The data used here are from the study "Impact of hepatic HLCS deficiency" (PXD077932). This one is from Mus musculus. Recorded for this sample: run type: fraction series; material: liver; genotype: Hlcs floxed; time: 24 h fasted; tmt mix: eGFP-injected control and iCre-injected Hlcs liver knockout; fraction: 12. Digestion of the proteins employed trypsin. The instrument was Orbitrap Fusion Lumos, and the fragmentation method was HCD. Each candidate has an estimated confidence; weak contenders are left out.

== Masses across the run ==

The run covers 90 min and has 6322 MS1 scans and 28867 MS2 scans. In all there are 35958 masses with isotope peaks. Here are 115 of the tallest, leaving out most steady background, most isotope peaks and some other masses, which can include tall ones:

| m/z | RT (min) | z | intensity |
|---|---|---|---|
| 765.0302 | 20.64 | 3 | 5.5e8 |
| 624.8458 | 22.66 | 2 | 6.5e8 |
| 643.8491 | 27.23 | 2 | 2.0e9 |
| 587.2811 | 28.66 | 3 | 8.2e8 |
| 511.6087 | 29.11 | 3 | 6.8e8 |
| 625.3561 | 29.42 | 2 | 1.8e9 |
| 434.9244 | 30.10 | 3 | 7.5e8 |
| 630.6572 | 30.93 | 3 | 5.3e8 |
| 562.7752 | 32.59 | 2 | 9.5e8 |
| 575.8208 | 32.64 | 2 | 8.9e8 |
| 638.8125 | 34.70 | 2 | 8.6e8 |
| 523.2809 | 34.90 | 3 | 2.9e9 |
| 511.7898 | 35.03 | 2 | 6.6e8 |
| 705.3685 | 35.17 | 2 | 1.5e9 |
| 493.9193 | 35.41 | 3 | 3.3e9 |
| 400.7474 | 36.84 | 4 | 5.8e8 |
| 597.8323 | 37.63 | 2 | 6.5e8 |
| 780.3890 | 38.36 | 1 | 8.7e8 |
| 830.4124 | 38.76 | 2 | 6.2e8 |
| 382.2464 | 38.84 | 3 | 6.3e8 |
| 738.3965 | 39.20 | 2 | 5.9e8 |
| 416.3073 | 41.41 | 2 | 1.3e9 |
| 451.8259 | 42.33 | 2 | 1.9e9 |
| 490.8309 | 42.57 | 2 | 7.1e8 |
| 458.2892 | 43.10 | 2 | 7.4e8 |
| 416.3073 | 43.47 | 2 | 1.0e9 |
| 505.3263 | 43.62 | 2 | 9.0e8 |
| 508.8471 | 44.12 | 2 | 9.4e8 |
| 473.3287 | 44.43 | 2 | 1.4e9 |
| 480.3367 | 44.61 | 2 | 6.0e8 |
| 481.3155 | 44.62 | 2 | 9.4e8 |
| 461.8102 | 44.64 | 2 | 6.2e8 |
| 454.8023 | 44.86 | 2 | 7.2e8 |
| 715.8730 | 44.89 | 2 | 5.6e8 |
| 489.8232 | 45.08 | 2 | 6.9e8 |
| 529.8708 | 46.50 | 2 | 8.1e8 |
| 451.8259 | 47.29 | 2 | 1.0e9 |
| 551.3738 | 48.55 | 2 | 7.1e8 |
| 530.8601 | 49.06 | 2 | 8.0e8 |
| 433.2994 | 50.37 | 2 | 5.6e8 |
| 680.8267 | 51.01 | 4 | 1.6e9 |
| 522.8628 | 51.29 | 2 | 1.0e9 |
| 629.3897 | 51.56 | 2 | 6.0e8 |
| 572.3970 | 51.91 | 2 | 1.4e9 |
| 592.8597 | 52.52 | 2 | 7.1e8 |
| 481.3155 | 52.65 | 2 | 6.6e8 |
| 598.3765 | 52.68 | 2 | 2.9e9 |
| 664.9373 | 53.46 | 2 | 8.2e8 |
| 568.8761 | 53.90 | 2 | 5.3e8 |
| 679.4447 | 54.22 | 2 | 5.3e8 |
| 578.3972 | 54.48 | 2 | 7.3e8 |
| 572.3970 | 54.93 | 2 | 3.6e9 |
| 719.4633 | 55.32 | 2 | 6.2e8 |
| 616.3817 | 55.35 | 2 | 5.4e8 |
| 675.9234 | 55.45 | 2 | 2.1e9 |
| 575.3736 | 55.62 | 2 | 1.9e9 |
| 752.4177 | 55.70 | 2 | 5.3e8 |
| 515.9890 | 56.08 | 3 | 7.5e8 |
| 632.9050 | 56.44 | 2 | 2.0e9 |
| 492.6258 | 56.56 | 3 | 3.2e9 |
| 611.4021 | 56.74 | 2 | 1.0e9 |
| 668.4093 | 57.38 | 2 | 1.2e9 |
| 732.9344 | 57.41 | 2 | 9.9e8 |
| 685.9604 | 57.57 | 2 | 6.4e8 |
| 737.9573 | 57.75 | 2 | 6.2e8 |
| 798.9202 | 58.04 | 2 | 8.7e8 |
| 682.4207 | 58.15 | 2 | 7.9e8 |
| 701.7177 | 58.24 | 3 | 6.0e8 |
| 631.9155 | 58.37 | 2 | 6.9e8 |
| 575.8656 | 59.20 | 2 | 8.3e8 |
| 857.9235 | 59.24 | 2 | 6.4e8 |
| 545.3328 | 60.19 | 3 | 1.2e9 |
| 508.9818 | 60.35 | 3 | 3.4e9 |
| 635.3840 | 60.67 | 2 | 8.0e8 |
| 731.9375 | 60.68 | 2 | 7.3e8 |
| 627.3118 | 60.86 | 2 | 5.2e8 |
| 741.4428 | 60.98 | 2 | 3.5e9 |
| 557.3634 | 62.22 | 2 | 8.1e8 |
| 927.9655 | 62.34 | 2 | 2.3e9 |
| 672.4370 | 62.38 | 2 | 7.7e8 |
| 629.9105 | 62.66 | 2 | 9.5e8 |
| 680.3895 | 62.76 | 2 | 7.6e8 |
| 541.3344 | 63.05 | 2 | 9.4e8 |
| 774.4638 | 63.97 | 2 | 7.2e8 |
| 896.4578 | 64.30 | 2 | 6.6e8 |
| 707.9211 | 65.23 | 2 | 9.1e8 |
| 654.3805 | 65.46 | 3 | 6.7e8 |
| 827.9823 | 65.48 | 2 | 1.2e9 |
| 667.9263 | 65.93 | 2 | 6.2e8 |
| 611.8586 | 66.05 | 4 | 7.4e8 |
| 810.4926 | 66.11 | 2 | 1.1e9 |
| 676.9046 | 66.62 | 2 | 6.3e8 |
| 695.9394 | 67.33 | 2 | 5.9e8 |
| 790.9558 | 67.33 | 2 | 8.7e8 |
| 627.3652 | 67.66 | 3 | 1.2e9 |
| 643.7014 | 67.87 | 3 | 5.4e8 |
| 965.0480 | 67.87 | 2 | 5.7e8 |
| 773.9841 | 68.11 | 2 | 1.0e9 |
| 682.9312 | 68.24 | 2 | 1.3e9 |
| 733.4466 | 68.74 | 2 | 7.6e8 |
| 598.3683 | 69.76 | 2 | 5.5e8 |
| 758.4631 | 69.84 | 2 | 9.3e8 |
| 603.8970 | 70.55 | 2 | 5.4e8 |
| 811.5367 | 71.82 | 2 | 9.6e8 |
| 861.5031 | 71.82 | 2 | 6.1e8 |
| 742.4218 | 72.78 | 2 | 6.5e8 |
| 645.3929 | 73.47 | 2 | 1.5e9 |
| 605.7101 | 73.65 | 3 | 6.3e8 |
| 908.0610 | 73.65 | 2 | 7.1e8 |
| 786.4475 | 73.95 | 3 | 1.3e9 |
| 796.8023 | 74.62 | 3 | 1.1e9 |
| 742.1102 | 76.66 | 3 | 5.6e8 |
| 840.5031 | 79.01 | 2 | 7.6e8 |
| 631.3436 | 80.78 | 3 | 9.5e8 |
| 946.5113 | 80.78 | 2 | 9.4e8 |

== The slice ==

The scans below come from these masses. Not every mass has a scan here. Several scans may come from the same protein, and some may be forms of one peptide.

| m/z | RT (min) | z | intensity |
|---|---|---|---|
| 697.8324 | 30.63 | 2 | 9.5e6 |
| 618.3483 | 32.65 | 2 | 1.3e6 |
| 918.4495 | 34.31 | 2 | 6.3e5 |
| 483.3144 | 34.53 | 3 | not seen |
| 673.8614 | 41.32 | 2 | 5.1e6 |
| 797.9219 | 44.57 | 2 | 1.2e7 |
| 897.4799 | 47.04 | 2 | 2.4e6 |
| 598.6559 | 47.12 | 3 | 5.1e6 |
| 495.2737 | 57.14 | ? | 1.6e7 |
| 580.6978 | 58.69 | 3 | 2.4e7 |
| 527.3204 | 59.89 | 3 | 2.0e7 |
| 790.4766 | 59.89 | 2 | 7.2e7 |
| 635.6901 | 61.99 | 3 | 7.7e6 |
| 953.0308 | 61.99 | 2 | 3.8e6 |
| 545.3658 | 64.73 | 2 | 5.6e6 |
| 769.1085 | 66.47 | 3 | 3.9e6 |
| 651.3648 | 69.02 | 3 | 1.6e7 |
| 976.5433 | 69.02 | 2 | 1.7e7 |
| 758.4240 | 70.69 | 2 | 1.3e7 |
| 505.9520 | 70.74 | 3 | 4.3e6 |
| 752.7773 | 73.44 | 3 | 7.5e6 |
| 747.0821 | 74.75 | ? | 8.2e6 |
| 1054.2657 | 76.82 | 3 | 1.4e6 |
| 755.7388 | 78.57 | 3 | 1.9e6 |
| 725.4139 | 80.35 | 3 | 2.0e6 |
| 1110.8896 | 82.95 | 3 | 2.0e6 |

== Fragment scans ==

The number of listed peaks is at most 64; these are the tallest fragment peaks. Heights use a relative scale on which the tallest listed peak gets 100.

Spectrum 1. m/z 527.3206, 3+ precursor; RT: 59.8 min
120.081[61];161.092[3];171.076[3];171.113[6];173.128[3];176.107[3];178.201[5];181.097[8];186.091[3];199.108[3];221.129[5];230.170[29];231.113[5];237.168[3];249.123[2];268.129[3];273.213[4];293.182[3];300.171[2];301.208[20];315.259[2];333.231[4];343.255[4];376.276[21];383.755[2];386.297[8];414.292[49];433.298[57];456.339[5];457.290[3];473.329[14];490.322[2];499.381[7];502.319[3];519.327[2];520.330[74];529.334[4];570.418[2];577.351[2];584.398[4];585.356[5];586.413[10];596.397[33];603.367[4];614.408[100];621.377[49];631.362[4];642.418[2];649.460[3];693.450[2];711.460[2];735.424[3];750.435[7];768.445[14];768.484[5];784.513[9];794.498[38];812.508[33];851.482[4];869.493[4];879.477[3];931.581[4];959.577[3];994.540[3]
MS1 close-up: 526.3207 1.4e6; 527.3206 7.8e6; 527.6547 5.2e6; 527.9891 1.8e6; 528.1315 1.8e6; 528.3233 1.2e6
Call: [+229.1629]-ALLSPTFTSGK[+229.1629]
Reliability: 99%
From: Cytochrome P450 3A11 (Cyp3a11, Q64459) (or a close relative)
Labelled peaks: 376.276 y1 +K[+229.1629] | 433.298 y2 +G | 520.330 y3 +S | 621.377 y4 +T | 768.445 y5 +F | 869.493 y6 +T | 301.208 b1 +[+229.1629]-A | 414.292 b2 +L | 614.408 b4 +LS | 711.460 b5 +P | 812.508 b6 +T | 959.577 b7 +F | 502.319 y3-H2O | 603.367 y4-H2O | 750.435 y5-H2O | 851.482 y6-H2O | 596.397 b4-H2O | 693.450 b5-H2O | 794.498 b6-H2O | 273.213 a1 | 386.297 a2 | 499.381 a3 | 586.413 a4 | 784.513 a6 | 931.581 a7 | 171.113 int. PT-CO | 181.097 int. PT-H2O | 199.108 int. PT | 221.129 int. TF-CO | 231.113 int. TF-H2O | 249.123 int. TF | 120.081 imm. F | 230.170 tag ion

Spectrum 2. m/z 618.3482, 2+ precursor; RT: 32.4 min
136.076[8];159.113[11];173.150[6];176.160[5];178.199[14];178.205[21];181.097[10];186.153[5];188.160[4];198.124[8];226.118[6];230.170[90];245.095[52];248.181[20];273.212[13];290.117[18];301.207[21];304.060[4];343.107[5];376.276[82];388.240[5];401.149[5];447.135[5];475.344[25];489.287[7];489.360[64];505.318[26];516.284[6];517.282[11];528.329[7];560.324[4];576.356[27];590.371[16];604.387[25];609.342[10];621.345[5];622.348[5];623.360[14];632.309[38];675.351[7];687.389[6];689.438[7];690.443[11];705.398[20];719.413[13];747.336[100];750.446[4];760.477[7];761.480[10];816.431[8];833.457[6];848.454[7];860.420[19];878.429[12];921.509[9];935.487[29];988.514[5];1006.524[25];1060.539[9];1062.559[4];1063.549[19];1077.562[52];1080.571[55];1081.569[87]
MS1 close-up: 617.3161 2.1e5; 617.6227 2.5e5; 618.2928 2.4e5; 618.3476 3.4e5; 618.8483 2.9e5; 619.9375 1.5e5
Call: [+229.1629]-ASEDDIK[+229.1629]
Reliability: 99%
From: Cyclic AMP-dependent transcription factor ATF-2 (Atf2, P16951)
Labelled peaks: 376.276 y1 +K[+229.1629] | 489.360 y2 +I | 604.387 y3 +D | 719.413 y4 +D | 848.454 y5 +E | 935.487 y6 +S | 301.207 b1 +[+229.1629]-A | 388.240 b2 +S | 517.282 b3 +E | 632.309 b4 +D | 747.336 b5 +D | 860.420 b6 +I | 273.212 a1 | 489.287 a3 | 609.342 prec-H2O²⁺ | 447.135 int. SEDD | 230.170 tag ion

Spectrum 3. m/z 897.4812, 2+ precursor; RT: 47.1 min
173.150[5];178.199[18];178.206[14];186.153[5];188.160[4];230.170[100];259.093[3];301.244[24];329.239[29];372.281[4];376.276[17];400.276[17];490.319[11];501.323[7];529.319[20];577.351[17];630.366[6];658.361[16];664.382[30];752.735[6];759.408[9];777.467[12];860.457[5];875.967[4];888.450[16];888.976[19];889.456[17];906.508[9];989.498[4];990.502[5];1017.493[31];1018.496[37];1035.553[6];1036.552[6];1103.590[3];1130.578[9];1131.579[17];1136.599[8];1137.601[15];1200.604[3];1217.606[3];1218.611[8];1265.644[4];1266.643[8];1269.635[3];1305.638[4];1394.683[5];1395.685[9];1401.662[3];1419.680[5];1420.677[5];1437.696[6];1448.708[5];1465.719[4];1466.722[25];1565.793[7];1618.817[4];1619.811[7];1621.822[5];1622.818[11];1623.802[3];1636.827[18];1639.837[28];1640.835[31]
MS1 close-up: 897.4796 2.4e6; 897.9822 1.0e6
Call: [+229.1629]-VAEETEEISSNK[+229.1629]
Reliability: 99%
From: Craniofacial development protein 1 (Cfdp1, O88271)
Labelled peaks: 376.276 y1 +K[+229.1629] | 490.319 y2 +N | 577.351 y3 +S | 664.382 y4 +S | 777.467 y5 +I | 906.508 y6 +E | 1035.553 y7 +E | 1136.599 y8 +T | 1265.644 y9 +E | 1394.683 y10 +E | 1465.719 y11 +A | 329.239 b1 +[+229.1629]-V | 400.276 b2 +A | 529.319 b3 +E | 658.361 b4 +E | 759.408 b5 +T | 888.450 b6 +E | 1017.493 b7 +E | 1130.578 b8 +I | 1217.606 b9 +S | 1401.662 b11-NH3 | 301.244 a1 | 372.281 a2 | 501.323 a3 | 630.366 a4 | 860.457 a6 | 989.498 a7 | 259.093 int. EE | 230.170 tag ion | 889.456 b6 M+1 | 990.502 a7 M+1 | 1018.496 b7 M+1 | 1036.552 y7 M+1

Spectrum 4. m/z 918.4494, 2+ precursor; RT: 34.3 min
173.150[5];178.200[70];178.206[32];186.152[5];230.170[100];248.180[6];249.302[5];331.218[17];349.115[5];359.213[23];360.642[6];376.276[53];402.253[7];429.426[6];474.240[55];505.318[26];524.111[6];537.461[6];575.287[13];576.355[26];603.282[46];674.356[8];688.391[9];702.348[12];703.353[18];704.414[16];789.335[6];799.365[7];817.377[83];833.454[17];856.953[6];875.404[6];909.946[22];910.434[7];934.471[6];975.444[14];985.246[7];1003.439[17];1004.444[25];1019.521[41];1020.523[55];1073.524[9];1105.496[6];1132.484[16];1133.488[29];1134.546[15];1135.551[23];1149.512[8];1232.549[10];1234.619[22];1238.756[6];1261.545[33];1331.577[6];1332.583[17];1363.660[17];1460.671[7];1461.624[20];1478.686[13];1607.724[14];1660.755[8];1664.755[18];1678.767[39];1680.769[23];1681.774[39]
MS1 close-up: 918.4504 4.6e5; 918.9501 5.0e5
Call: [+229.1629]-EDEVDGEEQAEK[+229.1629]
Reliability: 99%
From: Craniofacial development protein 1 (Cfdp1, O88271)
Labelled peaks: 376.276 y1 +K[+229.1629] | 505.318 y2 +E | 576.355 y3 +A | 704.414 y4 +Q | 833.454 y5 +E | 1019.521 y7 +GE | 1134.546 y8 +D | 359.213 b1 +[+229.1629]-E | 474.240 b2 +D | 603.282 b3 +E | 702.348 b4 +V | 817.377 b5 +D | 1003.439 b7 +GE | 1132.484 b8 +E | 1331.577 b10 +QA | 1460.671 y11-NH3 | 799.365 b5-H2O | 331.218 a1 | 575.287 a3 | 674.356 a4 | 975.444 a7 | 230.170 tag ion

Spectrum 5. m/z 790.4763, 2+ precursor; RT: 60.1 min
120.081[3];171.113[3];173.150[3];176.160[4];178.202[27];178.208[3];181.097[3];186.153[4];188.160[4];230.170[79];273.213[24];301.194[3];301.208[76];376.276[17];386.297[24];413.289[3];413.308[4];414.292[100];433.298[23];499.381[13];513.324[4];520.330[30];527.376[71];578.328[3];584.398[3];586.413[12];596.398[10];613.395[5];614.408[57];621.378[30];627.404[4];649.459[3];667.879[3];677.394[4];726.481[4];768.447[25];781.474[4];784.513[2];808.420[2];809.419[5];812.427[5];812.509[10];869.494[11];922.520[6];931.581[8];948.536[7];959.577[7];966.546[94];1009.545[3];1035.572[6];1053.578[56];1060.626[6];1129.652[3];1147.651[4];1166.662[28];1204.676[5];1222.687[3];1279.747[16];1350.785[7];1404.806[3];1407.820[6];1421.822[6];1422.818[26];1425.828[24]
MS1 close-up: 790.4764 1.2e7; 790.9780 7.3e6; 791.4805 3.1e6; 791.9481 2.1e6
Same neutral mass as scan 1, in a different charge state and at about the same time. Shared peaks include scan 1's b6, b7, y1, y2, y3, y4, y5 and y6.
Call: [+229.1629]-ALLSPTFTSGK[+229.1629]
Reliability: 99%
From: Cytochrome P450 3A11 (Cyp3a11, Q64459) (or a close relative)
Labelled peaks: 376.276 y1 +K[+229.1629] | 433.298 y2 +G | 520.330 y3 +S | 621.378 y4 +T | 768.447 y5 +F | 869.494 y6 +T | 966.546 y7 +P | 1053.578 y8 +S | 1166.662 y9 +L | 1279.747 y10 +L | 301.208 b1 +[+229.1629]-A | 414.292 b2 +L | 527.376 b3 +L | 614.408 b4 +S | 812.509 b6 +PT | 959.577 b7 +F | 1060.626 b8 +T | 1147.651 b9 +S | 1204.676 b10 +G | 948.536 y7-H2O | 1035.572 y8-H2O | 596.398 b4-H2O | 1129.652 b9-H2O | 273.213 a1 | 386.297 a2 | 499.381 a3 | 586.413 a4 | 784.513 a6 | 931.581 a7 | 781.474 prec-H2O²⁺ | 120.081 imm. F | 230.170 tag ion

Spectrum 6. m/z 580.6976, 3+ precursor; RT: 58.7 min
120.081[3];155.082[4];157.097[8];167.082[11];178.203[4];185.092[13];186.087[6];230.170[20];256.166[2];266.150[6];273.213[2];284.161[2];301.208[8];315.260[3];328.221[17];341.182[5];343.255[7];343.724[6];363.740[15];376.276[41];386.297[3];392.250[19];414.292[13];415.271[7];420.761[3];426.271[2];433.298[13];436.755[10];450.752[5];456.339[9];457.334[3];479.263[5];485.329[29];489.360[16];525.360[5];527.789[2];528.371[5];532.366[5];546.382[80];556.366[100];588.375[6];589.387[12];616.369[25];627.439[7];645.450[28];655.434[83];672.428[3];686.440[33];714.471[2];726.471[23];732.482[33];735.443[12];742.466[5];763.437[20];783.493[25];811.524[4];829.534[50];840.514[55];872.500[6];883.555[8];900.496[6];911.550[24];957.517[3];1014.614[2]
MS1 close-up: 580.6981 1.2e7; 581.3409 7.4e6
Call: [+229.1629]-ALAAVAGGAPSVGIK[+229.1629]
Reliability: 99%
From: Proteasome subunit alpha type-2 (Psma2, P49722)
Labelled peaks: 376.276 y1 +K[+229.1629] | 489.360 y2 +I | 546.382 y3 +G | 645.450 y4 +V | 732.482 y5 +S | 829.534 y6 +P | 415.271 y6²⁺ | 1014.614 y9 +GGA | 301.208 b1 +[+229.1629]-A | 414.292 b2 +L | 485.329 b3 +A | 556.366 b4 +A | 655.434 b5 +V | 726.471 b6 +A | 783.493 b7 +G | 840.514 b8 +G | 911.550 b9 +A | 528.371 y3-H2O | 627.439 y4-H2O | 714.471 y5-H2O | 811.524 y6-H2O | 273.213 a1 | 386.297 a2 | 457.334 a3 | 883.555 a9 | 157.097 int. VG | 167.082 int. PS-H2O | 185.092 int. PS | 186.087 int. AGG | 256.166 int. LAA | 266.150 int. PSV-H2O | 284.161 int. PSV | 341.182 int. PSVG | 230.170 tag ion

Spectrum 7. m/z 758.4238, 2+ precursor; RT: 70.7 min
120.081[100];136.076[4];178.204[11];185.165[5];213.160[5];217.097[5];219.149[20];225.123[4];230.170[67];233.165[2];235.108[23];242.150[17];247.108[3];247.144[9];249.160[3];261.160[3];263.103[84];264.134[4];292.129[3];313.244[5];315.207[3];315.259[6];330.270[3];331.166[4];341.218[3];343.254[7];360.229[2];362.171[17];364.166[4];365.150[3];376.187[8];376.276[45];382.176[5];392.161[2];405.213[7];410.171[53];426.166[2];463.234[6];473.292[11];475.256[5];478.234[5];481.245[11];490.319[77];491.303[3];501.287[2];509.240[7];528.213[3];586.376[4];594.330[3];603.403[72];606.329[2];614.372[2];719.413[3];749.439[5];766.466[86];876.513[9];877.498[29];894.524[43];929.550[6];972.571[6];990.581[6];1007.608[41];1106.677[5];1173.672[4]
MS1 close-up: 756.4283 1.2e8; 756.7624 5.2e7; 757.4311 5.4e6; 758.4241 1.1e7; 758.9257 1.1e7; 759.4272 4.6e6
Call: FDFVLQYLNK[+229.1629]
Reliability: 99%
From: Glutaminase liver isoform, mitochondrial (Gls2, Q571F8)
Labelled peaks: 376.276 y1 +K[+229.1629] | 490.319 y2 +N | 603.403 y3 +L | 766.466 y4 +Y | 894.524 y5 +Q | 1007.608 y6 +L | 1106.677 y7 +V | 263.103 b2 +FD | 410.171 b3 +F | 509.240 b4 +V | 473.292 y2-NH3 | 586.376 y3-NH3 | 749.439 y4-NH3 | 877.498 y5-NH3 | 990.581 y6-NH3 | 392.161 b3-H2O | 235.108 a2 | 382.176 a3 | 481.245 a4 | 185.165 int. VL-CO | 213.160 int. VL | 219.149 int. FV-CO | 242.150 int. LQ | 247.144 int. FV | 264.134 int. QY-CO | 292.129 int. QY | 341.218 int. VLQ | 360.229 int. FVL | 362.171 int. DFV | 405.213 int. LQY | 475.256 int. DFVL | 120.081 imm. F | 136.076 imm. Y | 230.170 tag ion

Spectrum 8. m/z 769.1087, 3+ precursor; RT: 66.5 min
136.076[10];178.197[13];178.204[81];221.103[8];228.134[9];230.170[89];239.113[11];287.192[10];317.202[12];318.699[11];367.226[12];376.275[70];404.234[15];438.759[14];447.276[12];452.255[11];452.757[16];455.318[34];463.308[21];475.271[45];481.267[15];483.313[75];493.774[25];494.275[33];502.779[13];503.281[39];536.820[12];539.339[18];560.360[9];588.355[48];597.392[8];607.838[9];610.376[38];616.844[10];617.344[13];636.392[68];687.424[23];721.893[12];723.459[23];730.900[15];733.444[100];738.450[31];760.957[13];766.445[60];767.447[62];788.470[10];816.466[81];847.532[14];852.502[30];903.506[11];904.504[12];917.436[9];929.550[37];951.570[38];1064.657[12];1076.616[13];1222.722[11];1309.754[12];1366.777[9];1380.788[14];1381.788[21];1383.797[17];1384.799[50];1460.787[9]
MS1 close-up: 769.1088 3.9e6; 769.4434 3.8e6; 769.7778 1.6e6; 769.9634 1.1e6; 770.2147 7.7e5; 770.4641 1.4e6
Call: [+229.1629]-GPVPWHTINLDLPPYK[+229.1629]
Reliability: 99%
From: Acid ceramidase (Asah1, Q9WV54)
Labelled peaks: 376.275 y1 +K[+229.1629] | 539.339 y2 +Y | 636.392 y3 +P | 318.699 y3²⁺ | 733.444 y4 +P | 367.226 y4²⁺ | 287.192 b1 +[+229.1629]-G | 483.313 b3 +PV | 766.445 b5 +PW | 903.506 b6 +H | 452.255 b6²⁺ | 502.779 b7²⁺ +T | 1384.799 y10-H2O | 493.774 b7-H2O²⁺ | 455.318 a3 | 738.450 a5 | 136.076 imm. Y | 230.170 tag ion | 904.504 b6 M+1

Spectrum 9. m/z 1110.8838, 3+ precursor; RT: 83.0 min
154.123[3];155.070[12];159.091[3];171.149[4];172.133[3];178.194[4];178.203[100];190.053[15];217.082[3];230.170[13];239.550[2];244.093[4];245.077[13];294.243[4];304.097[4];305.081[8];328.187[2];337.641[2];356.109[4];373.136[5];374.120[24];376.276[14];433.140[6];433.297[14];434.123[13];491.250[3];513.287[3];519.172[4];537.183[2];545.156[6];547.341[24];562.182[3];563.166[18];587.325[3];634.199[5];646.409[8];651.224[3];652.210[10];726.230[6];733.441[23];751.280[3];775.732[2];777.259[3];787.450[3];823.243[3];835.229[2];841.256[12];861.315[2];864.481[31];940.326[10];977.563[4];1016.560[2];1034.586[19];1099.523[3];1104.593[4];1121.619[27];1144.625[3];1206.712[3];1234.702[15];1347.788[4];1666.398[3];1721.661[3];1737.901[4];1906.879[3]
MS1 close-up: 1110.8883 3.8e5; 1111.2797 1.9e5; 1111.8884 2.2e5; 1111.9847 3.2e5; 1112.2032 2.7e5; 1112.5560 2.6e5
Call: [+42.0106]-M[+15.9949]DEEYDVIVLGTGLTEC[+57.0215]ILSGIMSVNGK[+229.1629]
Reliability: 99%
From: Rab GDP dissociation inhibitor alpha (Gdi1, P50396)
Labelled peaks: 376.276 y1 +K[+229.1629] | 433.297 y2 +G | 547.341 y3 +N | 646.409 y4 +V | 733.441 y5 +S | 864.481 y6 +M | 977.563 y7 +I | 1034.586 y8 +G | 1121.619 y9 +S | 1234.702 y10 +L | 1347.788 y11 +I | 1737.901 y14 +TEC[+57.0215] | 190.053 b1 +[+42.0106]-M[+15.9949] | 305.081 b2 +D | 434.123 b3 +E | 563.166 b4 +E | 726.230 b5 +Y | 841.256 b6 +D | 940.326 b7 +V | 1104.593 y9-NH3 | 545.156 b4-H2O | 777.259 b6-CH4SO | 823.243 b6-H2O | 217.082 int. DE-CO | 245.077 int. DE | 328.187 int. DVI | 356.109 int. DEE-H2O | 374.120 int. DEE | 491.250 int. YDVI | 537.183 int. DEEY | 230.170 tag ion

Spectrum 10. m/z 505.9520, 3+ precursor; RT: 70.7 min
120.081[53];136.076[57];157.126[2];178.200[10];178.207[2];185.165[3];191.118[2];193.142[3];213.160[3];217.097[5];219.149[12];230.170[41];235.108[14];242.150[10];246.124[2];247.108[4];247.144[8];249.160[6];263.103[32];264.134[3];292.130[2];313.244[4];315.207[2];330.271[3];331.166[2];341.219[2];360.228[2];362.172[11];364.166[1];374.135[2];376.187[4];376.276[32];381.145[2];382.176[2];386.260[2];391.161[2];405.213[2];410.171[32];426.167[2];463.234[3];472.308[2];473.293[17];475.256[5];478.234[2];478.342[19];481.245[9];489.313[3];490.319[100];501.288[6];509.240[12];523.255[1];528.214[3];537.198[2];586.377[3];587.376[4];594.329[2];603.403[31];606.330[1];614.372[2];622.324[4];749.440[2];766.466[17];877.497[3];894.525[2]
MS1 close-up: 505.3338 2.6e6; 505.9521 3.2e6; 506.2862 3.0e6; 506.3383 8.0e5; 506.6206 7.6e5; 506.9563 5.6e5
Same neutral mass as scan 7, in a different charge state and at about the same time. Recurring here: that scan's b2, b3, b4, y1, y2, y3, y4 and y5.
Call: FDFVLQYLNK[+229.1629]
Reliability: 99%
From: Glutaminase liver isoform, mitochondrial (Gls2, Q571F8)
Labelled peaks: 376.276 y1 +K[+229.1629] | 490.319 y2 +N | 603.403 y3 +L | 766.466 y4 +Y | 894.525 y5 +Q | 263.103 b2 +FD | 410.171 b3 +F | 509.240 b4 +V | 622.324 b5 +L | 472.308 y2-H2O | 473.293 y2-NH3 | 586.377 y3-NH3 | 749.440 y4-NH3 | 877.497 y5-NH3 | 235.108 a2 | 382.176 a3 | 481.245 a4 | 594.329 a5 | 185.165 int. VL-CO | 213.160 int. VL | 219.149 int. FV-CO | 242.150 int. LQ | 247.144 int. FV | 264.134 int. QY-CO | 292.130 int. QY | 341.219 int. VLQ | 360.228 int. FVL | 362.172 int. DFV | 405.213 int. LQY | 475.256 int. DFVL | 120.081 imm. F | 136.076 imm. Y | 230.170 tag ion

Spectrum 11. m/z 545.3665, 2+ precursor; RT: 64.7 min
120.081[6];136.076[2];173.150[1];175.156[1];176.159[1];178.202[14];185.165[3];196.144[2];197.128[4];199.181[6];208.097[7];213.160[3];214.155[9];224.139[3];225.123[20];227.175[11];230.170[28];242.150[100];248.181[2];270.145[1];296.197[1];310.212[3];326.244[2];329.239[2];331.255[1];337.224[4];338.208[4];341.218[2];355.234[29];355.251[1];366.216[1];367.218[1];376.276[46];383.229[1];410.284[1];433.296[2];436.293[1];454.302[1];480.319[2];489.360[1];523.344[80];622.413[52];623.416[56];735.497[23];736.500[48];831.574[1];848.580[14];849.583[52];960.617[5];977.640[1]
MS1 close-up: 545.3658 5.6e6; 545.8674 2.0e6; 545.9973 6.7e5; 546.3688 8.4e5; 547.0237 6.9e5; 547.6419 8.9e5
Call: IQLLVFK[+229.1629]
Reliability: 99%
From: Eukaryotic translation initiation factor 3 subunit L (Eif3l, Q8QZY1)
Labelled peaks: 376.276 y1 +K[+229.1629] | 523.344 y2 +F | 622.413 y3 +V | 735.497 y4 +L | 848.580 y5 +L | 242.150 b2 +IQ | 355.234 b3 +L | 224.139 b2-H2O | 225.123 b2-NH3 | 337.224 b3-H2O | 338.208 b3-NH3 | 214.155 a2 | 185.165 int. LV-CO | 199.181 int. LL-CO | 213.160 int. LV | 227.175 int. LL | 326.244 int. LLV | 454.302 int. QLLV | 120.081 imm. F | 230.170 tag ion

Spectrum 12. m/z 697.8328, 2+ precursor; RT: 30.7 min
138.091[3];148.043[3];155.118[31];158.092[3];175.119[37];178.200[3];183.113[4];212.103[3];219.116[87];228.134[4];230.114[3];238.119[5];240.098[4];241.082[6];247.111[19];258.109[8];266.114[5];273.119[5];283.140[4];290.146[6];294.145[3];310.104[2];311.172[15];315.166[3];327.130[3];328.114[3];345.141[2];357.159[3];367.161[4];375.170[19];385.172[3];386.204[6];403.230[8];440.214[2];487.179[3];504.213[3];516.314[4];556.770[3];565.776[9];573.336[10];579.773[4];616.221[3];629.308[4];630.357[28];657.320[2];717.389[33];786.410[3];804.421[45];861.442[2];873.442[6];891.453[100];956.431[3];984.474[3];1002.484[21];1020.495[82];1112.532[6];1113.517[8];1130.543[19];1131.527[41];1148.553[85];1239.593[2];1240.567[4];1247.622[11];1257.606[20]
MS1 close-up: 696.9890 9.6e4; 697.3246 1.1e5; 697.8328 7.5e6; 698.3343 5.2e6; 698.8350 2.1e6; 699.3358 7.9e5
Call: M[+15.9949]VQESSSGGLLDR
Reliability: 99%
From: Glutaminase liver isoform, mitochondrial (Gls2, Q571F8)
Labelled peaks: 175.119 y1 +R | 290.146 y2 +D | 403.230 y3 +L | 516.314 y4 +L | 573.336 y5 +G | 630.357 y6 +G | 717.389 y7 +S | 804.421 y8 +S | 891.453 y9 +S | 1020.495 y10 +E | 1148.553 y11 +Q | 1247.622 y12 +V | 247.111 b2 +M[+15.9949]V | 375.170 b3 +Q | 504.213 b4 +E | 158.092 y1-NH3 | 273.119 y2-NH3 | 386.204 y3-NH3 | 786.410 y8-H2O | 873.442 y9-H2O | 1002.484 y10-H2O | 1130.543 y11-H2O | 1131.527 y11-NH3 | 565.776 y11-H2O²⁺ | 183.113 b2-CH4SO | 311.172 b3-CH4SO | 357.159 b3-H2O | 440.214 b4-CH4SO | 219.116 a2 | 228.134 int. VQ | 230.114 int. QE-CO | 240.098 int. QE-H2O | 258.109 int. QE | 315.166 int. SGGL | 327.130 int. QES-H2O | 345.141 int. QES

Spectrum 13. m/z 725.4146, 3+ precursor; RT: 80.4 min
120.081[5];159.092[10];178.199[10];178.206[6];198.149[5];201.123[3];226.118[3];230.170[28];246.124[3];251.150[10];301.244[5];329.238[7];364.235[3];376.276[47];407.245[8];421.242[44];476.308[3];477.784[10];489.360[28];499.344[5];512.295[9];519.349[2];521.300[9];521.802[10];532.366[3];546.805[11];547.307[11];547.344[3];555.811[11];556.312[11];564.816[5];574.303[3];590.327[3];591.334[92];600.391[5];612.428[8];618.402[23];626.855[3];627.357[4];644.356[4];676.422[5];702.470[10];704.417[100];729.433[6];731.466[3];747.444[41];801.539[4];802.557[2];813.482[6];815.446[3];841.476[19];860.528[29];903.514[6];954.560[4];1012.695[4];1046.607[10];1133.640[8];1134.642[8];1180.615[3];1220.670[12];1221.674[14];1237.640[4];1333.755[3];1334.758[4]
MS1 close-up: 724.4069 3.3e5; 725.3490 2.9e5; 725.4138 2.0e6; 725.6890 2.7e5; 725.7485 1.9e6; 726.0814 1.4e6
Call: [+229.1629]-VFDLHLSSWLEELK[+229.1629]
Reliability: 99%
From: 3 beta-hydroxysteroid dehydrogenase type 7 (Hsd3b7, Q9EQC1)
Labelled peaks: 376.276 y1 +K[+229.1629] | 489.360 y2 +L | 618.402 y3 +E | 747.444 y4 +E | 860.528 y5 +L | 1046.607 y6 +W | 1133.640 y7 +S | 1220.670 y8 +S | 1333.755 y9 +L | 329.238 b1 +[+229.1629]-V | 476.308 b2 +F | 591.334 b3 +D | 704.417 b4 +L | 841.476 b5 +H | 421.242 b5²⁺ | 954.560 b6 +L | 477.784 b6²⁺ | 521.300 b7²⁺ +S | 564.816 b8²⁺ +S | 600.391 y3-H2O | 729.433 y4-H2O | 512.295 b7-H2O²⁺ | 555.811 b8-H2O²⁺ | 301.244 a1 | 676.422 a4 | 813.482 a5 | 201.123 int. LS | 251.150 int. LH | 364.235 int. LHL | 120.081 imm. F | 159.092 imm. W | 230.170 tag ion | 521.802 b7²⁺ M+1 | 556.312 b8-H2O²⁺ M+1 | 1134.642 y7 M+1 | 1221.674 y8 M+1 | 1334.758 y9 M+1

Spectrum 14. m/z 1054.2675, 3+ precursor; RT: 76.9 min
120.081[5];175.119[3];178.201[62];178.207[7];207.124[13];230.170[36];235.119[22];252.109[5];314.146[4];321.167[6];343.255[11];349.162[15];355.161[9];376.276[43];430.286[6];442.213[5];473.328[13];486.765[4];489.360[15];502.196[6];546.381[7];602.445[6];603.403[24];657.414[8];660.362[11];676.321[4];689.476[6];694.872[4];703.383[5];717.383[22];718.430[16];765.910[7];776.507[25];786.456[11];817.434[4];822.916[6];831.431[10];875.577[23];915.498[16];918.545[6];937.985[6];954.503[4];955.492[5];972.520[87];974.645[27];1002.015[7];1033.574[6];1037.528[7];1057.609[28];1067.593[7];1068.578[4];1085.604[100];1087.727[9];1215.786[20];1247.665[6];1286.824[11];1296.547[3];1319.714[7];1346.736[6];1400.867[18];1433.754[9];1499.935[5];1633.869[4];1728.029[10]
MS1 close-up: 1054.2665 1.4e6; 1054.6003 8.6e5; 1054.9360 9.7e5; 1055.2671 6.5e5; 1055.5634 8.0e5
Call: [+229.1629]-LSLNEEGIPHNPMVNAGAIVVSSLIK[+229.1629]
Reliability: 99%
From: Glutaminase liver isoform, mitochondrial (Gls2, Q571F8)
Labelled peaks: 376.276 y1 +K[+229.1629] | 489.360 y2 +I | 602.445 y3 +L | 689.476 y4 +S | 776.507 y5 +S | 875.577 y6 +V | 974.645 y7 +V | 1087.727 y8 +I | 1215.786 y10 +GA | 1286.824 y11 +A | 1400.867 y12 +N | 1499.935 y13 +V | 1728.029 y15 +PM | 343.255 b1 +[+229.1629]-L | 430.286 b2 +S | 657.414 b4 +LN | 786.456 b5 +E | 915.498 b6 +E | 972.520 b7 +G | 1085.604 b8 +I | 1319.714 b10 +PH | 660.362 b10²⁺ | 1433.754 b11 +N | 717.383 b11²⁺ | 765.910 b12²⁺ +P | 831.431 b13²⁺ +M | 937.985 b15²⁺ +VN | 1002.015 b17²⁺ +AG | 1037.528 b18²⁺ +A | 954.503 b7-H2O | 955.492 b7-NH3 | 1067.593 b8-H2O | 1068.578 b8-NH3 | 822.916 b13-NH3²⁺ | 1057.609 a8 | 207.124 int. PH-CO | 235.119 int. PH | 252.109 int. HN | 314.146 int. NAGA | 349.162 int. PHN | 442.213 int. NPMV | 676.321 int. PHNPMV | 230.170 tag ion

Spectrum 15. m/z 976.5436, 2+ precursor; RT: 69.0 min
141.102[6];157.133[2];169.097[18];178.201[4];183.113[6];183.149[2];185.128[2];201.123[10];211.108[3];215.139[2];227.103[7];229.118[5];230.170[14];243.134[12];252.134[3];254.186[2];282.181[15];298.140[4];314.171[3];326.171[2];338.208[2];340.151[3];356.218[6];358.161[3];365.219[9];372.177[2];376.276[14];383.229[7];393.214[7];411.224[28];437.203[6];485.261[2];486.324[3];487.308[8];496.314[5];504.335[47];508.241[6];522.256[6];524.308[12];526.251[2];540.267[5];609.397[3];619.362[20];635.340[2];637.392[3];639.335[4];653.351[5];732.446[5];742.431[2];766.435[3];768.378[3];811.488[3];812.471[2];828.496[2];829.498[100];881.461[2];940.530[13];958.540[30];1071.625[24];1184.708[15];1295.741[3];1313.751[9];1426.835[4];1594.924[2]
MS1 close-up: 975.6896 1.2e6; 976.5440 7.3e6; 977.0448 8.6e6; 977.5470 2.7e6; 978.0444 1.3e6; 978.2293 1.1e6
Call: EVEPALELLEPIDQK[+229.1629]
Reliability: 99%
From: Rab GDP dissociation inhibitor alpha (Gdi1, P50396)
Labelled peaks: 376.276 y1 +K[+229.1629] | 504.335 y2 +Q | 619.362 y3 +D | 732.446 y4 +I | 829.498 y5 +P | 958.540 y6 +E | 1071.625 y7 +L | 1184.708 y8 +L | 1313.751 y9 +E | 1426.835 y10 +L | 1594.924 y12 +PA | 229.118 b2 +EV | 358.161 b3 +E | 526.251 b5 +PA | 639.335 b6 +L | 768.378 b7 +E | 881.461 b8 +L | 486.324 y2-H2O | 487.308 y2-NH3 | 811.488 y5-H2O | 812.471 y5-NH3 | 940.530 y6-H2O | 1295.741 y9-H2O | 211.108 b2-H2O | 340.151 b3-H2O | 437.203 b4-H2O | 508.241 b5-H2O | 201.123 a2 | 141.102 int. PA-CO | 157.133 int. AL-CO | 169.097 int. PA | 185.128 int. AL | 215.139 int. LE-CO | 227.103 int. EP | 243.134 int. LE | 282.181 int. PAL | 298.140 int. EPA | 314.171 int. ALE | 326.171 int. VEP | 338.208 int. LEL-H2O | 356.218 int. LEL | 411.224 int. EPAL | 485.261 int. ELLE | 524.308 int. PALEL | 637.392 int. PALELL | 230.170 tag ion

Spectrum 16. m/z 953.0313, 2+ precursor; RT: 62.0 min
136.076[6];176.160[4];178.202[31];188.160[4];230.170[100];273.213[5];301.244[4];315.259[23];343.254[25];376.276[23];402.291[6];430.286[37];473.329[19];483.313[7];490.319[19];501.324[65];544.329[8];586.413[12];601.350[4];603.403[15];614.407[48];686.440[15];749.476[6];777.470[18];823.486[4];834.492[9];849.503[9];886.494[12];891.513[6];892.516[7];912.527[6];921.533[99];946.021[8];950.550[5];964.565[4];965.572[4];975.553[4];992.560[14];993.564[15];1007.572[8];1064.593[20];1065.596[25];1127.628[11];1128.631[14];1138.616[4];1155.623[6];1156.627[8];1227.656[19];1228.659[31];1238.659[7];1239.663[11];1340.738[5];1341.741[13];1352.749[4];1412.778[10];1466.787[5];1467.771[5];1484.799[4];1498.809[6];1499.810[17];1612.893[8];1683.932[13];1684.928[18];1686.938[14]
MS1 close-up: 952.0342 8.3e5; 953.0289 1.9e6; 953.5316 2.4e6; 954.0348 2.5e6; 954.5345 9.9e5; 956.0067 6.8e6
Call: [+229.1629]-LSAIYGGTYM[+15.9949]LNK[+229.1629]
Reliability: 99%
From: Rab GDP dissociation inhibitor alpha (Gdi1, P50396) (or a close relative)
Labelled peaks: 376.276 y1 +K[+229.1629] | 490.319 y2 +N | 603.403 y3 +L | 343.254 b1 +[+229.1629]-L | 430.286 b2 +S | 501.324 b3 +A | 614.407 b4 +I | 777.470 b5 +Y | 834.492 b6 +G | 891.513 b7 +G | 992.560 b8 +T | 1155.623 b9 +Y | 686.440 y4-CH4SO | 849.503 y5-CH4SO | 950.550 y6-CH4SO | 1007.572 y7-CH4SO | 1064.593 y8-CH4SO | 1227.656 y9-CH4SO | 1340.738 y10-CH4SO | 1498.809 y12-CH4SO | 483.313 b3-H2O | 1238.659 b10-CH4SO | 315.259 a1 | 402.291 a2 | 473.329 a3 | 586.413 a4 | 749.476 a5 | 964.565 a8 | 1127.628 a9 | 136.076 imm. Y | 230.170 tag ion | 965.572 a8 M+1 | 993.564 b8 M+1 | 1065.596 y8-CH4SO M+1 | 1128.631 a9 M+1 | 1156.627 b9 M+1

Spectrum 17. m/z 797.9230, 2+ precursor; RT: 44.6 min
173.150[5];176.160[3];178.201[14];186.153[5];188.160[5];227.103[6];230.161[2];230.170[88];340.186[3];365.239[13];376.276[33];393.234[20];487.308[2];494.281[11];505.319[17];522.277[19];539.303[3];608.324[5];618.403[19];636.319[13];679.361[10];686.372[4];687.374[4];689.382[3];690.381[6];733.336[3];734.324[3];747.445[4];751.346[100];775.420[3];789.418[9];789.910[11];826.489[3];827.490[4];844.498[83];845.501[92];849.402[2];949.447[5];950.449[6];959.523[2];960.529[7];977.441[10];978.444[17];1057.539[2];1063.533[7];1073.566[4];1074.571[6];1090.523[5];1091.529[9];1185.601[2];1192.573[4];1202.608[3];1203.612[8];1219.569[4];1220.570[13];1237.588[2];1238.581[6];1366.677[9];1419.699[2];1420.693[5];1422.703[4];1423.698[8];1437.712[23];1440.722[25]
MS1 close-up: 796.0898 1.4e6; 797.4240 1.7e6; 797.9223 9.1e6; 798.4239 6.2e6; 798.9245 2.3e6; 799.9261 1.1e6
Call: [+229.1629]-YENDPELEK[+229.1629]
Reliability: 99%
From: Acireductone dioxygenase (Adi1, Q99JT9)
Labelled peaks: 376.276 y1 +K[+229.1629] | 505.319 y2 +E | 618.403 y3 +L | 747.445 y4 +E | 844.498 y5 +P | 959.523 y6 +D | 1073.566 y7 +N | 1202.608 y8 +E | 393.234 b1 +[+229.1629]-Y | 522.277 b2 +E | 636.319 b3 +N | 751.346 b4 +D | 977.441 b6 +PE | 1090.523 b7 +L | 1219.569 b8 +E | 487.308 y2-H2O | 826.489 y5-H2O | 733.336 b4-H2O | 734.324 b4-NH3 | 365.239 a1 | 494.281 a2 | 608.324 a3 | 949.447 a6 | 227.103 int. PE | 340.186 int. PEL | 230.170 tag ion | 950.449 a6 M+1

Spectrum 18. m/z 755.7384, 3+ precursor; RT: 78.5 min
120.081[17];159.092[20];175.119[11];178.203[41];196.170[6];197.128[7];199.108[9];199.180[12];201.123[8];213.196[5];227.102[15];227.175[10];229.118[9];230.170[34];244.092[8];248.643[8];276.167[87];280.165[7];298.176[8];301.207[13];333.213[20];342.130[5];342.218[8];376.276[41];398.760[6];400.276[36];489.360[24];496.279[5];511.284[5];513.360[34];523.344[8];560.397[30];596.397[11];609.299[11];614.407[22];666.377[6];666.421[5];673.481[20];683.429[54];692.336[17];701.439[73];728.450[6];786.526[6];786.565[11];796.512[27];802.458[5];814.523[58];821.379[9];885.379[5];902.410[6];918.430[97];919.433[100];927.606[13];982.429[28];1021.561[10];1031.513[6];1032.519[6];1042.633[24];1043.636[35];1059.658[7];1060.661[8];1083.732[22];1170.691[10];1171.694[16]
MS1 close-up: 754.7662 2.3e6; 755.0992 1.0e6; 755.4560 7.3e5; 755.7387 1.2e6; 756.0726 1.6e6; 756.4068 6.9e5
Call: [+229.1629]-AVITSLLDQIPEM[+15.9949]FADTR
Reliability: 99%
From: SEC24 homolog C, COPII coat complex component (Sec24c, G3X972)
Labelled peaks: 175.119 y1 +R | 276.167 y2 +T | 609.299 y5 +FAD | 885.379 y7 +EM[+15.9949] | 982.429 y8 +P | 301.207 b1 +[+229.1629]-A | 400.276 b2 +V | 513.360 b3 +I | 614.407 b4 +T | 701.439 b5 +S | 814.523 b6 +L | 927.606 b7 +L | 1042.633 b8 +D | 1170.691 b9 +Q | 692.336 y6-CH4SO | 821.379 y7-CH4SO | 918.430 y8-CH4SO | 1031.513 y9-CH4SO | 596.397 b4-H2O | 683.429 b5-H2O | 796.512 b6-H2O | 786.526 a6 | 199.108 int. PE-CO | 199.180 int. LL-CO | 201.123 int. SL | 227.102 int. PE | 227.175 int. LL | 229.118 int. LD | 244.092 int. DQ | 120.081 imm. F | 230.170 tag ion | 919.433 y8-CH4SO M+1 | 1032.519 y9-CH4SO M+1

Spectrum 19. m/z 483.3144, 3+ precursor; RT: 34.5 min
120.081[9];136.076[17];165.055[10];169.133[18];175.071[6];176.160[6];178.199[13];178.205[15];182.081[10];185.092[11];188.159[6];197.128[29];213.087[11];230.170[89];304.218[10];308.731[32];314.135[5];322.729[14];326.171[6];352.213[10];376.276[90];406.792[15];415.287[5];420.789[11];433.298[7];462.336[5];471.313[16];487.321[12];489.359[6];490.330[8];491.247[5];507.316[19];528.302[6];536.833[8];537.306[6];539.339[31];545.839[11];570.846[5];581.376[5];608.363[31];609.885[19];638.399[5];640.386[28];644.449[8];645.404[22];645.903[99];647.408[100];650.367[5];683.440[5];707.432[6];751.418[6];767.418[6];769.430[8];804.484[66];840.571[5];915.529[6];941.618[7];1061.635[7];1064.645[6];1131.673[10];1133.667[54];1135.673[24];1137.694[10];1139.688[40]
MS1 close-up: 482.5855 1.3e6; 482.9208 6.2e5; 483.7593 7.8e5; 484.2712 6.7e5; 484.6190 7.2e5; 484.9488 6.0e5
Call: [+229.1629]-GK[+229.1629]PVTMK[+229.1629]
Reliability: 99%
From: Cytochrome P450 3A11 (Cyp3a11, Q64459) (or a close relative)
Labelled peaks: 376.276 y1 +K[+229.1629] | 507.316 y2 +M | 608.363 y3 +T | 707.432 y4 +V | 804.484 y5 +P | 581.376 y6²⁺ +K[+229.1629] | 644.449 b2 +[+229.1629]-GK[+229.1629] | 322.729 b2²⁺ | 840.571 b4 +PV | 420.789 b4²⁺ | 941.618 b5 +T | 471.313 b5²⁺ | 536.833 b6²⁺ +M | 230.170 tag ion

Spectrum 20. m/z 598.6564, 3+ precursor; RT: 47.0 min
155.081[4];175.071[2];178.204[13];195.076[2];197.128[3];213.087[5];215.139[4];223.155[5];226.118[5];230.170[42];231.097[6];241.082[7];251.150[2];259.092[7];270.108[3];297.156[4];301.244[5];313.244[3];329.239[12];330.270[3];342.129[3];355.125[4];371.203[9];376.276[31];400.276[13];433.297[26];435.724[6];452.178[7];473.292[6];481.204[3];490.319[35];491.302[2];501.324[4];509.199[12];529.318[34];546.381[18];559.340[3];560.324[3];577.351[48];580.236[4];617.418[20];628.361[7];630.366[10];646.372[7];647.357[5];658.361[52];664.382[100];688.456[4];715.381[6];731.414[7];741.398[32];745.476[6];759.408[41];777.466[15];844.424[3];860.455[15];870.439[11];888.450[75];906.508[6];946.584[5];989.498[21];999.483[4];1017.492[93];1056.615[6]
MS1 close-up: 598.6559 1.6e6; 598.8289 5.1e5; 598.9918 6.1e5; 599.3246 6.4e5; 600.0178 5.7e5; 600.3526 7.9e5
The same neutral mass as scan 3, at another charge and at about the same time. Recurring here: scan 3's b6, b7, y1, y2, y3, y4, y5 and y6.
Call: [+229.1629]-VAEETEEISSNK[+229.1629]
Reliability: 99%
From: Craniofacial development protein 1 (Cfdp1, O88271)
Labelled peaks: 376.276 y1 +K[+229.1629] | 490.319 y2 +N | 577.351 y3 +S | 664.382 y4 +S | 777.466 y5 +I | 906.508 y6 +E | 329.239 b1 +[+229.1629]-V | 400.276 b2 +A | 529.318 b3 +E | 658.361 b4 +E | 759.408 b5 +T | 888.450 b6 +E | 1017.492 b7 +E | 473.292 y2-NH3 | 559.340 y3-H2O | 560.324 y3-NH3 | 646.372 y4-H2O | 647.357 y4-NH3 | 741.398 b5-H2O | 870.439 b6-H2O | 999.483 b7-H2O | 301.244 a1 | 501.324 a3 | 630.366 a4 | 731.414 a5 | 860.455 a6 | 989.498 a7 | 175.071 int. SS | 213.087 int. ET-H2O | 231.097 int. ET | 241.082 int. EE-H2O | 259.092 int. EE | 230.170 tag ion

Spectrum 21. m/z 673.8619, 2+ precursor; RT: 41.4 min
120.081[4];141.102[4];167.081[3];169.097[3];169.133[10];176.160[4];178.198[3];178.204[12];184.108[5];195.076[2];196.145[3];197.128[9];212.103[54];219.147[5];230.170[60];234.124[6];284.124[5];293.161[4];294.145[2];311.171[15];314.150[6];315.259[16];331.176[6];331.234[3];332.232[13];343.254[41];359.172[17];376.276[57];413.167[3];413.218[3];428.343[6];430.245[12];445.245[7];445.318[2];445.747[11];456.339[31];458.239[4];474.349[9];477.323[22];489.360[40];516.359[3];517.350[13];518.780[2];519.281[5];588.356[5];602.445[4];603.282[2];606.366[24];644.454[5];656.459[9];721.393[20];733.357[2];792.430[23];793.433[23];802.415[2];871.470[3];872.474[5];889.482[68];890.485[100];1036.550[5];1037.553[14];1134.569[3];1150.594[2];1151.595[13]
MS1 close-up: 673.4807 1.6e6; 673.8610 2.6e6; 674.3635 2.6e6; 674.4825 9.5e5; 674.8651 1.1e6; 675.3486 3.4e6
Call: VPNFPADETK[+229.1629]
Reliability: 99%
From: Glutamine--tRNA ligase (Qars1, Q8BML9)
Labelled peaks: 376.276 y1 +K[+229.1629] | 477.323 y2 +T | 606.366 y3 +E | 721.393 y4 +D | 792.430 y5 +A | 889.482 y6 +P | 445.245 y6²⁺ | 1036.550 y7 +F | 518.780 y7²⁺ | 1150.594 y8 +N | 197.128 b2 +VP | 311.171 b3 +N | 458.239 b4 +F | 588.356 y3-H2O | 871.470 y6-H2O | 293.161 b3-H2O | 294.145 b3-NH3 | 169.133 a2 | 430.245 a4 | 284.124 int. PAD | 359.172 int. PNF | 413.167 int. PADE | 120.081 imm. F | 230.170 tag ion | 793.433 y5 M+1

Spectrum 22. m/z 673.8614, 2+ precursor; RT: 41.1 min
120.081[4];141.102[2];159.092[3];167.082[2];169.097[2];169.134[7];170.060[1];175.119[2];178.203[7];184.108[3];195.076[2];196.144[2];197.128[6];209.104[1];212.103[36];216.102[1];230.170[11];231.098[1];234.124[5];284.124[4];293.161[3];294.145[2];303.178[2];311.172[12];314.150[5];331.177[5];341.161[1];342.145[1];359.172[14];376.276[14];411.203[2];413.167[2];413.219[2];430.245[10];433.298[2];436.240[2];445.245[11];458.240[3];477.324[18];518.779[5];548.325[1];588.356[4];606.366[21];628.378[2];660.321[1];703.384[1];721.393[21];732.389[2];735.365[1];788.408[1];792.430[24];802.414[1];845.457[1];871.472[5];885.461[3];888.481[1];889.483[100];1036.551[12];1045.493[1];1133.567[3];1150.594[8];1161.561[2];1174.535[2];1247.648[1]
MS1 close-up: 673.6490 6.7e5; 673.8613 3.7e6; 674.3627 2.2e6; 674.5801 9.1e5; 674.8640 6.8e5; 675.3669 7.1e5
The same precursor as scan 21 and at about the same time. Recurring here: scan 21's y3, y4, y5, y6, y6²⁺, y7, y7²⁺ and y8.
Call: VPNFPADETK[+229.1629]
Reliability: 99%
From: Glutamine--tRNA ligase (Qars1, Q8BML9)
Labelled peaks: 376.276 y1 +K[+229.1629] | 477.324 y2 +T | 606.366 y3 +E | 721.393 y4 +D | 792.430 y5 +A | 889.483 y6 +P | 445.245 y6²⁺ | 1036.551 y7 +F | 518.779 y7²⁺ | 1150.594 y8 +N | 1247.648 y9 +P | 197.128 b2 +VP | 311.172 b3 +N | 458.240 b4 +F | 588.356 y3-H2O | 703.384 y4-H2O | 871.472 y6-H2O | 436.240 y6-H2O²⁺ | 1133.567 y8-NH3 | 293.161 b3-H2O | 294.145 b3-NH3 | 169.134 a2 | 430.245 a4 | 141.102 int. PA-CO | 169.097 int. PA | 184.108 int. PN-CO | 212.103 int. PN | 231.098 int. ET | 284.124 int. PAD | 359.172 int. PNF | 413.167 int. PADE | 120.081 imm. F | 230.170 tag ion

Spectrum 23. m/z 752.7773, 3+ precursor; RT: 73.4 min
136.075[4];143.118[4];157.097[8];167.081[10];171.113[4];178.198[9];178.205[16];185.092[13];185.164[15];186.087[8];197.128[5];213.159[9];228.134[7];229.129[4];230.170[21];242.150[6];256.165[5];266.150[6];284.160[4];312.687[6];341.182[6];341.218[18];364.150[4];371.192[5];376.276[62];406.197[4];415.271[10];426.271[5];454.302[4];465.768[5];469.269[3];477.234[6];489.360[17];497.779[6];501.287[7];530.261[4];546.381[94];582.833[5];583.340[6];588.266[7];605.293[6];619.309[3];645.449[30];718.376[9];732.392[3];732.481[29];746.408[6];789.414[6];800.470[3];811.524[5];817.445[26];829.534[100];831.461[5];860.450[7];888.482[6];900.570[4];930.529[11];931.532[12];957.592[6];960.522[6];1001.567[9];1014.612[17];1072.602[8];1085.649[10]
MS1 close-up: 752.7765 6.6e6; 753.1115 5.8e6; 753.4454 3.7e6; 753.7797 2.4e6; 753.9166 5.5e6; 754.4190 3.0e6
Compared with scan 6, the neutral mass is about 516.24 Da heavier. Shared peaks include scan 6's y1, y2, y3, y4, y5, y6, y6²⁺ and y9. Shifted by that mass: scan 6's b1 to 817.445 (b7 here), b2 to 930.529 (b8 here), b3 to 1001.567 (b9 here), b4 to 1072.602 (b10 here).
Call: LVQIEYALAAVAGGAPSVGIK[+229.1629]
Reliability: 99%
From: Proteasome subunit alpha type-2 (Psma2, P49722)
Labelled peaks: 376.276 y1 +K[+229.1629] | 489.360 y2 +I | 546.381 y3 +G | 645.449 y4 +V | 732.481 y5 +S | 829.534 y6 +P | 415.271 y6²⁺ | 900.570 y7 +A | 957.592 y8 +G | 1014.612 y9 +G | 1085.649 y10 +A | 213.159 b2 +LV | 341.218 b3 +Q | 454.302 b4 +I | 583.340 b5 +E | 746.408 b6 +Y | 817.445 b7 +A | 930.529 b8 +L | 1001.567 b9 +A | 1072.602 b10 +A | 811.524 y6-H2O | 185.164 a2 | 143.118 int. AV-CO | 157.097 int. VG | 167.081 int. PS-H2O | 171.113 int. AV | 185.092 int. PS | 186.087 int. AGG | 228.134 int. VQ | 242.150 int. QI | 256.165 int. ALA | 266.150 int. PSV-H2O | 284.160 int. PSV | 341.182 int. PSVG | 364.150 int. EYA | 371.192 int. QIE | 406.197 int. IEY | 477.234 int. IEYA | 136.075 imm. Y | 230.170 tag ion | 931.532 b8 M+1

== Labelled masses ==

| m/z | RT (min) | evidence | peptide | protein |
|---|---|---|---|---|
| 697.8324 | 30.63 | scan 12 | M[+15.9949]VQESSSGGLLDR | Gls2 |
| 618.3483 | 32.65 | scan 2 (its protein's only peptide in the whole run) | [+229.1629]-ASEDDIK[+229.1629] | Atf2 (rests on one peptide) |
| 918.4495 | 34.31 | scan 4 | [+229.1629]-EDEVDGEEQAEK[+229.1629] | Cfdp1 |
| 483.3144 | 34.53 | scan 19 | [+229.1629]-GK[+229.1629]PVTMK[+229.1629] | Cyp3a11 (or a close relative) |
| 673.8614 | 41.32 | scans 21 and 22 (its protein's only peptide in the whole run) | VPNFPADETK[+229.1629] | Qars1 (rests on one peptide) |
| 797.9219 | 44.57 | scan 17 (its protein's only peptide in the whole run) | [+229.1629]-YENDPELEK[+229.1629] | Adi1 (rests on one peptide) |
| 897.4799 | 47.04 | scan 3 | [+229.1629]-VAEETEEISSNK[+229.1629] | Cfdp1 |
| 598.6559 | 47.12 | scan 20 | [+229.1629]-VAEETEEISSNK[+229.1629] | Cfdp1 |
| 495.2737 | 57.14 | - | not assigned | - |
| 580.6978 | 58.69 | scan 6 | [+229.1629]-ALAAVAGGAPSVGIK[+229.1629] | Psma2 |
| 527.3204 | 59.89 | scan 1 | [+229.1629]-ALLSPTFTSGK[+229.1629] | Cyp3a11 (or a close relative) |
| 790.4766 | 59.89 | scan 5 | [+229.1629]-ALLSPTFTSGK[+229.1629] | Cyp3a11 (or a close relative) |
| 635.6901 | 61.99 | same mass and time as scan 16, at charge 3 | [+229.1629]-LSAIYGGTYM[+15.9949]LNK[+229.1629] | Gdi1 (or a close relative) |
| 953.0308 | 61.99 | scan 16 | [+229.1629]-LSAIYGGTYM[+15.9949]LNK[+229.1629] | Gdi1 (or a close relative) |
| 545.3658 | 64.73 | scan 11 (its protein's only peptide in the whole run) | IQLLVFK[+229.1629] | Eif3l (rests on one peptide) |
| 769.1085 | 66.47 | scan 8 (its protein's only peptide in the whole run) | [+229.1629]-GPVPWHTINLDLPPYK[+229.1629] | Asah1 (rests on one peptide) |
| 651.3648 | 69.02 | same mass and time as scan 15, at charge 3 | EVEPALELLEPIDQK[+229.1629] | Gdi1 |
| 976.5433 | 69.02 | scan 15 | EVEPALELLEPIDQK[+229.1629] | Gdi1 |
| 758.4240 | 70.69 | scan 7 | FDFVLQYLNK[+229.1629] | Gls2 |
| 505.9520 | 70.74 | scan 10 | FDFVLQYLNK[+229.1629] | Gls2 |
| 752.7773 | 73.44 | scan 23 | LVQIEYALAAVAGGAPSVGIK[+229.1629] | Psma2 |
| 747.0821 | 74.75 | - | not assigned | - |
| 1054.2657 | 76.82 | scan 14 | [+229.1629]-LSLNEEGIPHNPMVNAGAIVVSSLIK[+229.1629] | Gls2 |
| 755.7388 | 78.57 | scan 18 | [+229.1629]-AVITSLLDQIPEM[+15.9949]FADTR | Sec24c |
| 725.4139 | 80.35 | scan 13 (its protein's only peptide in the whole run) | [+229.1629]-VFDLHLSSWLEELK[+229.1629] | Hsd3b7 (rests on one peptide) |
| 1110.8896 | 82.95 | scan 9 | [+42.0106]-M[+15.9949]DEEYDVIVLGTGLTEC[+57.0215]ILSGIMSVNGK[+229.1629] | Gdi1 |

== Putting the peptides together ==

- Scans 1, 5 and 19: 2 peptides of Cytochrome P450 3A11 (Cyp3a11, Q64459). These scans cover residues 131-141 and 167-173 of its 504 residues. Each could also come from a close relative.
- Scans 3, 4 and 20: 2 peptides of Craniofacial development protein 1 (Cfdp1, O88271). These scans cover residues 36-47 and 131-142 of its 295 residues.
- Scans 6 and 23: 2 peptides of Proteasome subunit alpha type-2 (Psma2, P49722). These scans cover residues 19-39 of its 234 residues.
- Scans 7, 10, 12 and 14: 3 peptides of Glutaminase liver isoform, mitochondrial (Gls2, Q571F8). These scans cover residues 118-130, 254-279 and 288-297 of its 602 residues.
- Scans 9, 15 and 16: 3 peptides of Rab GDP dissociation inhibitor alpha (Gdi1, P50396). These scans cover residues 1-28, 241-253 and 365-379 of its 447 residues. 1 of the peptides could also come from a close relative.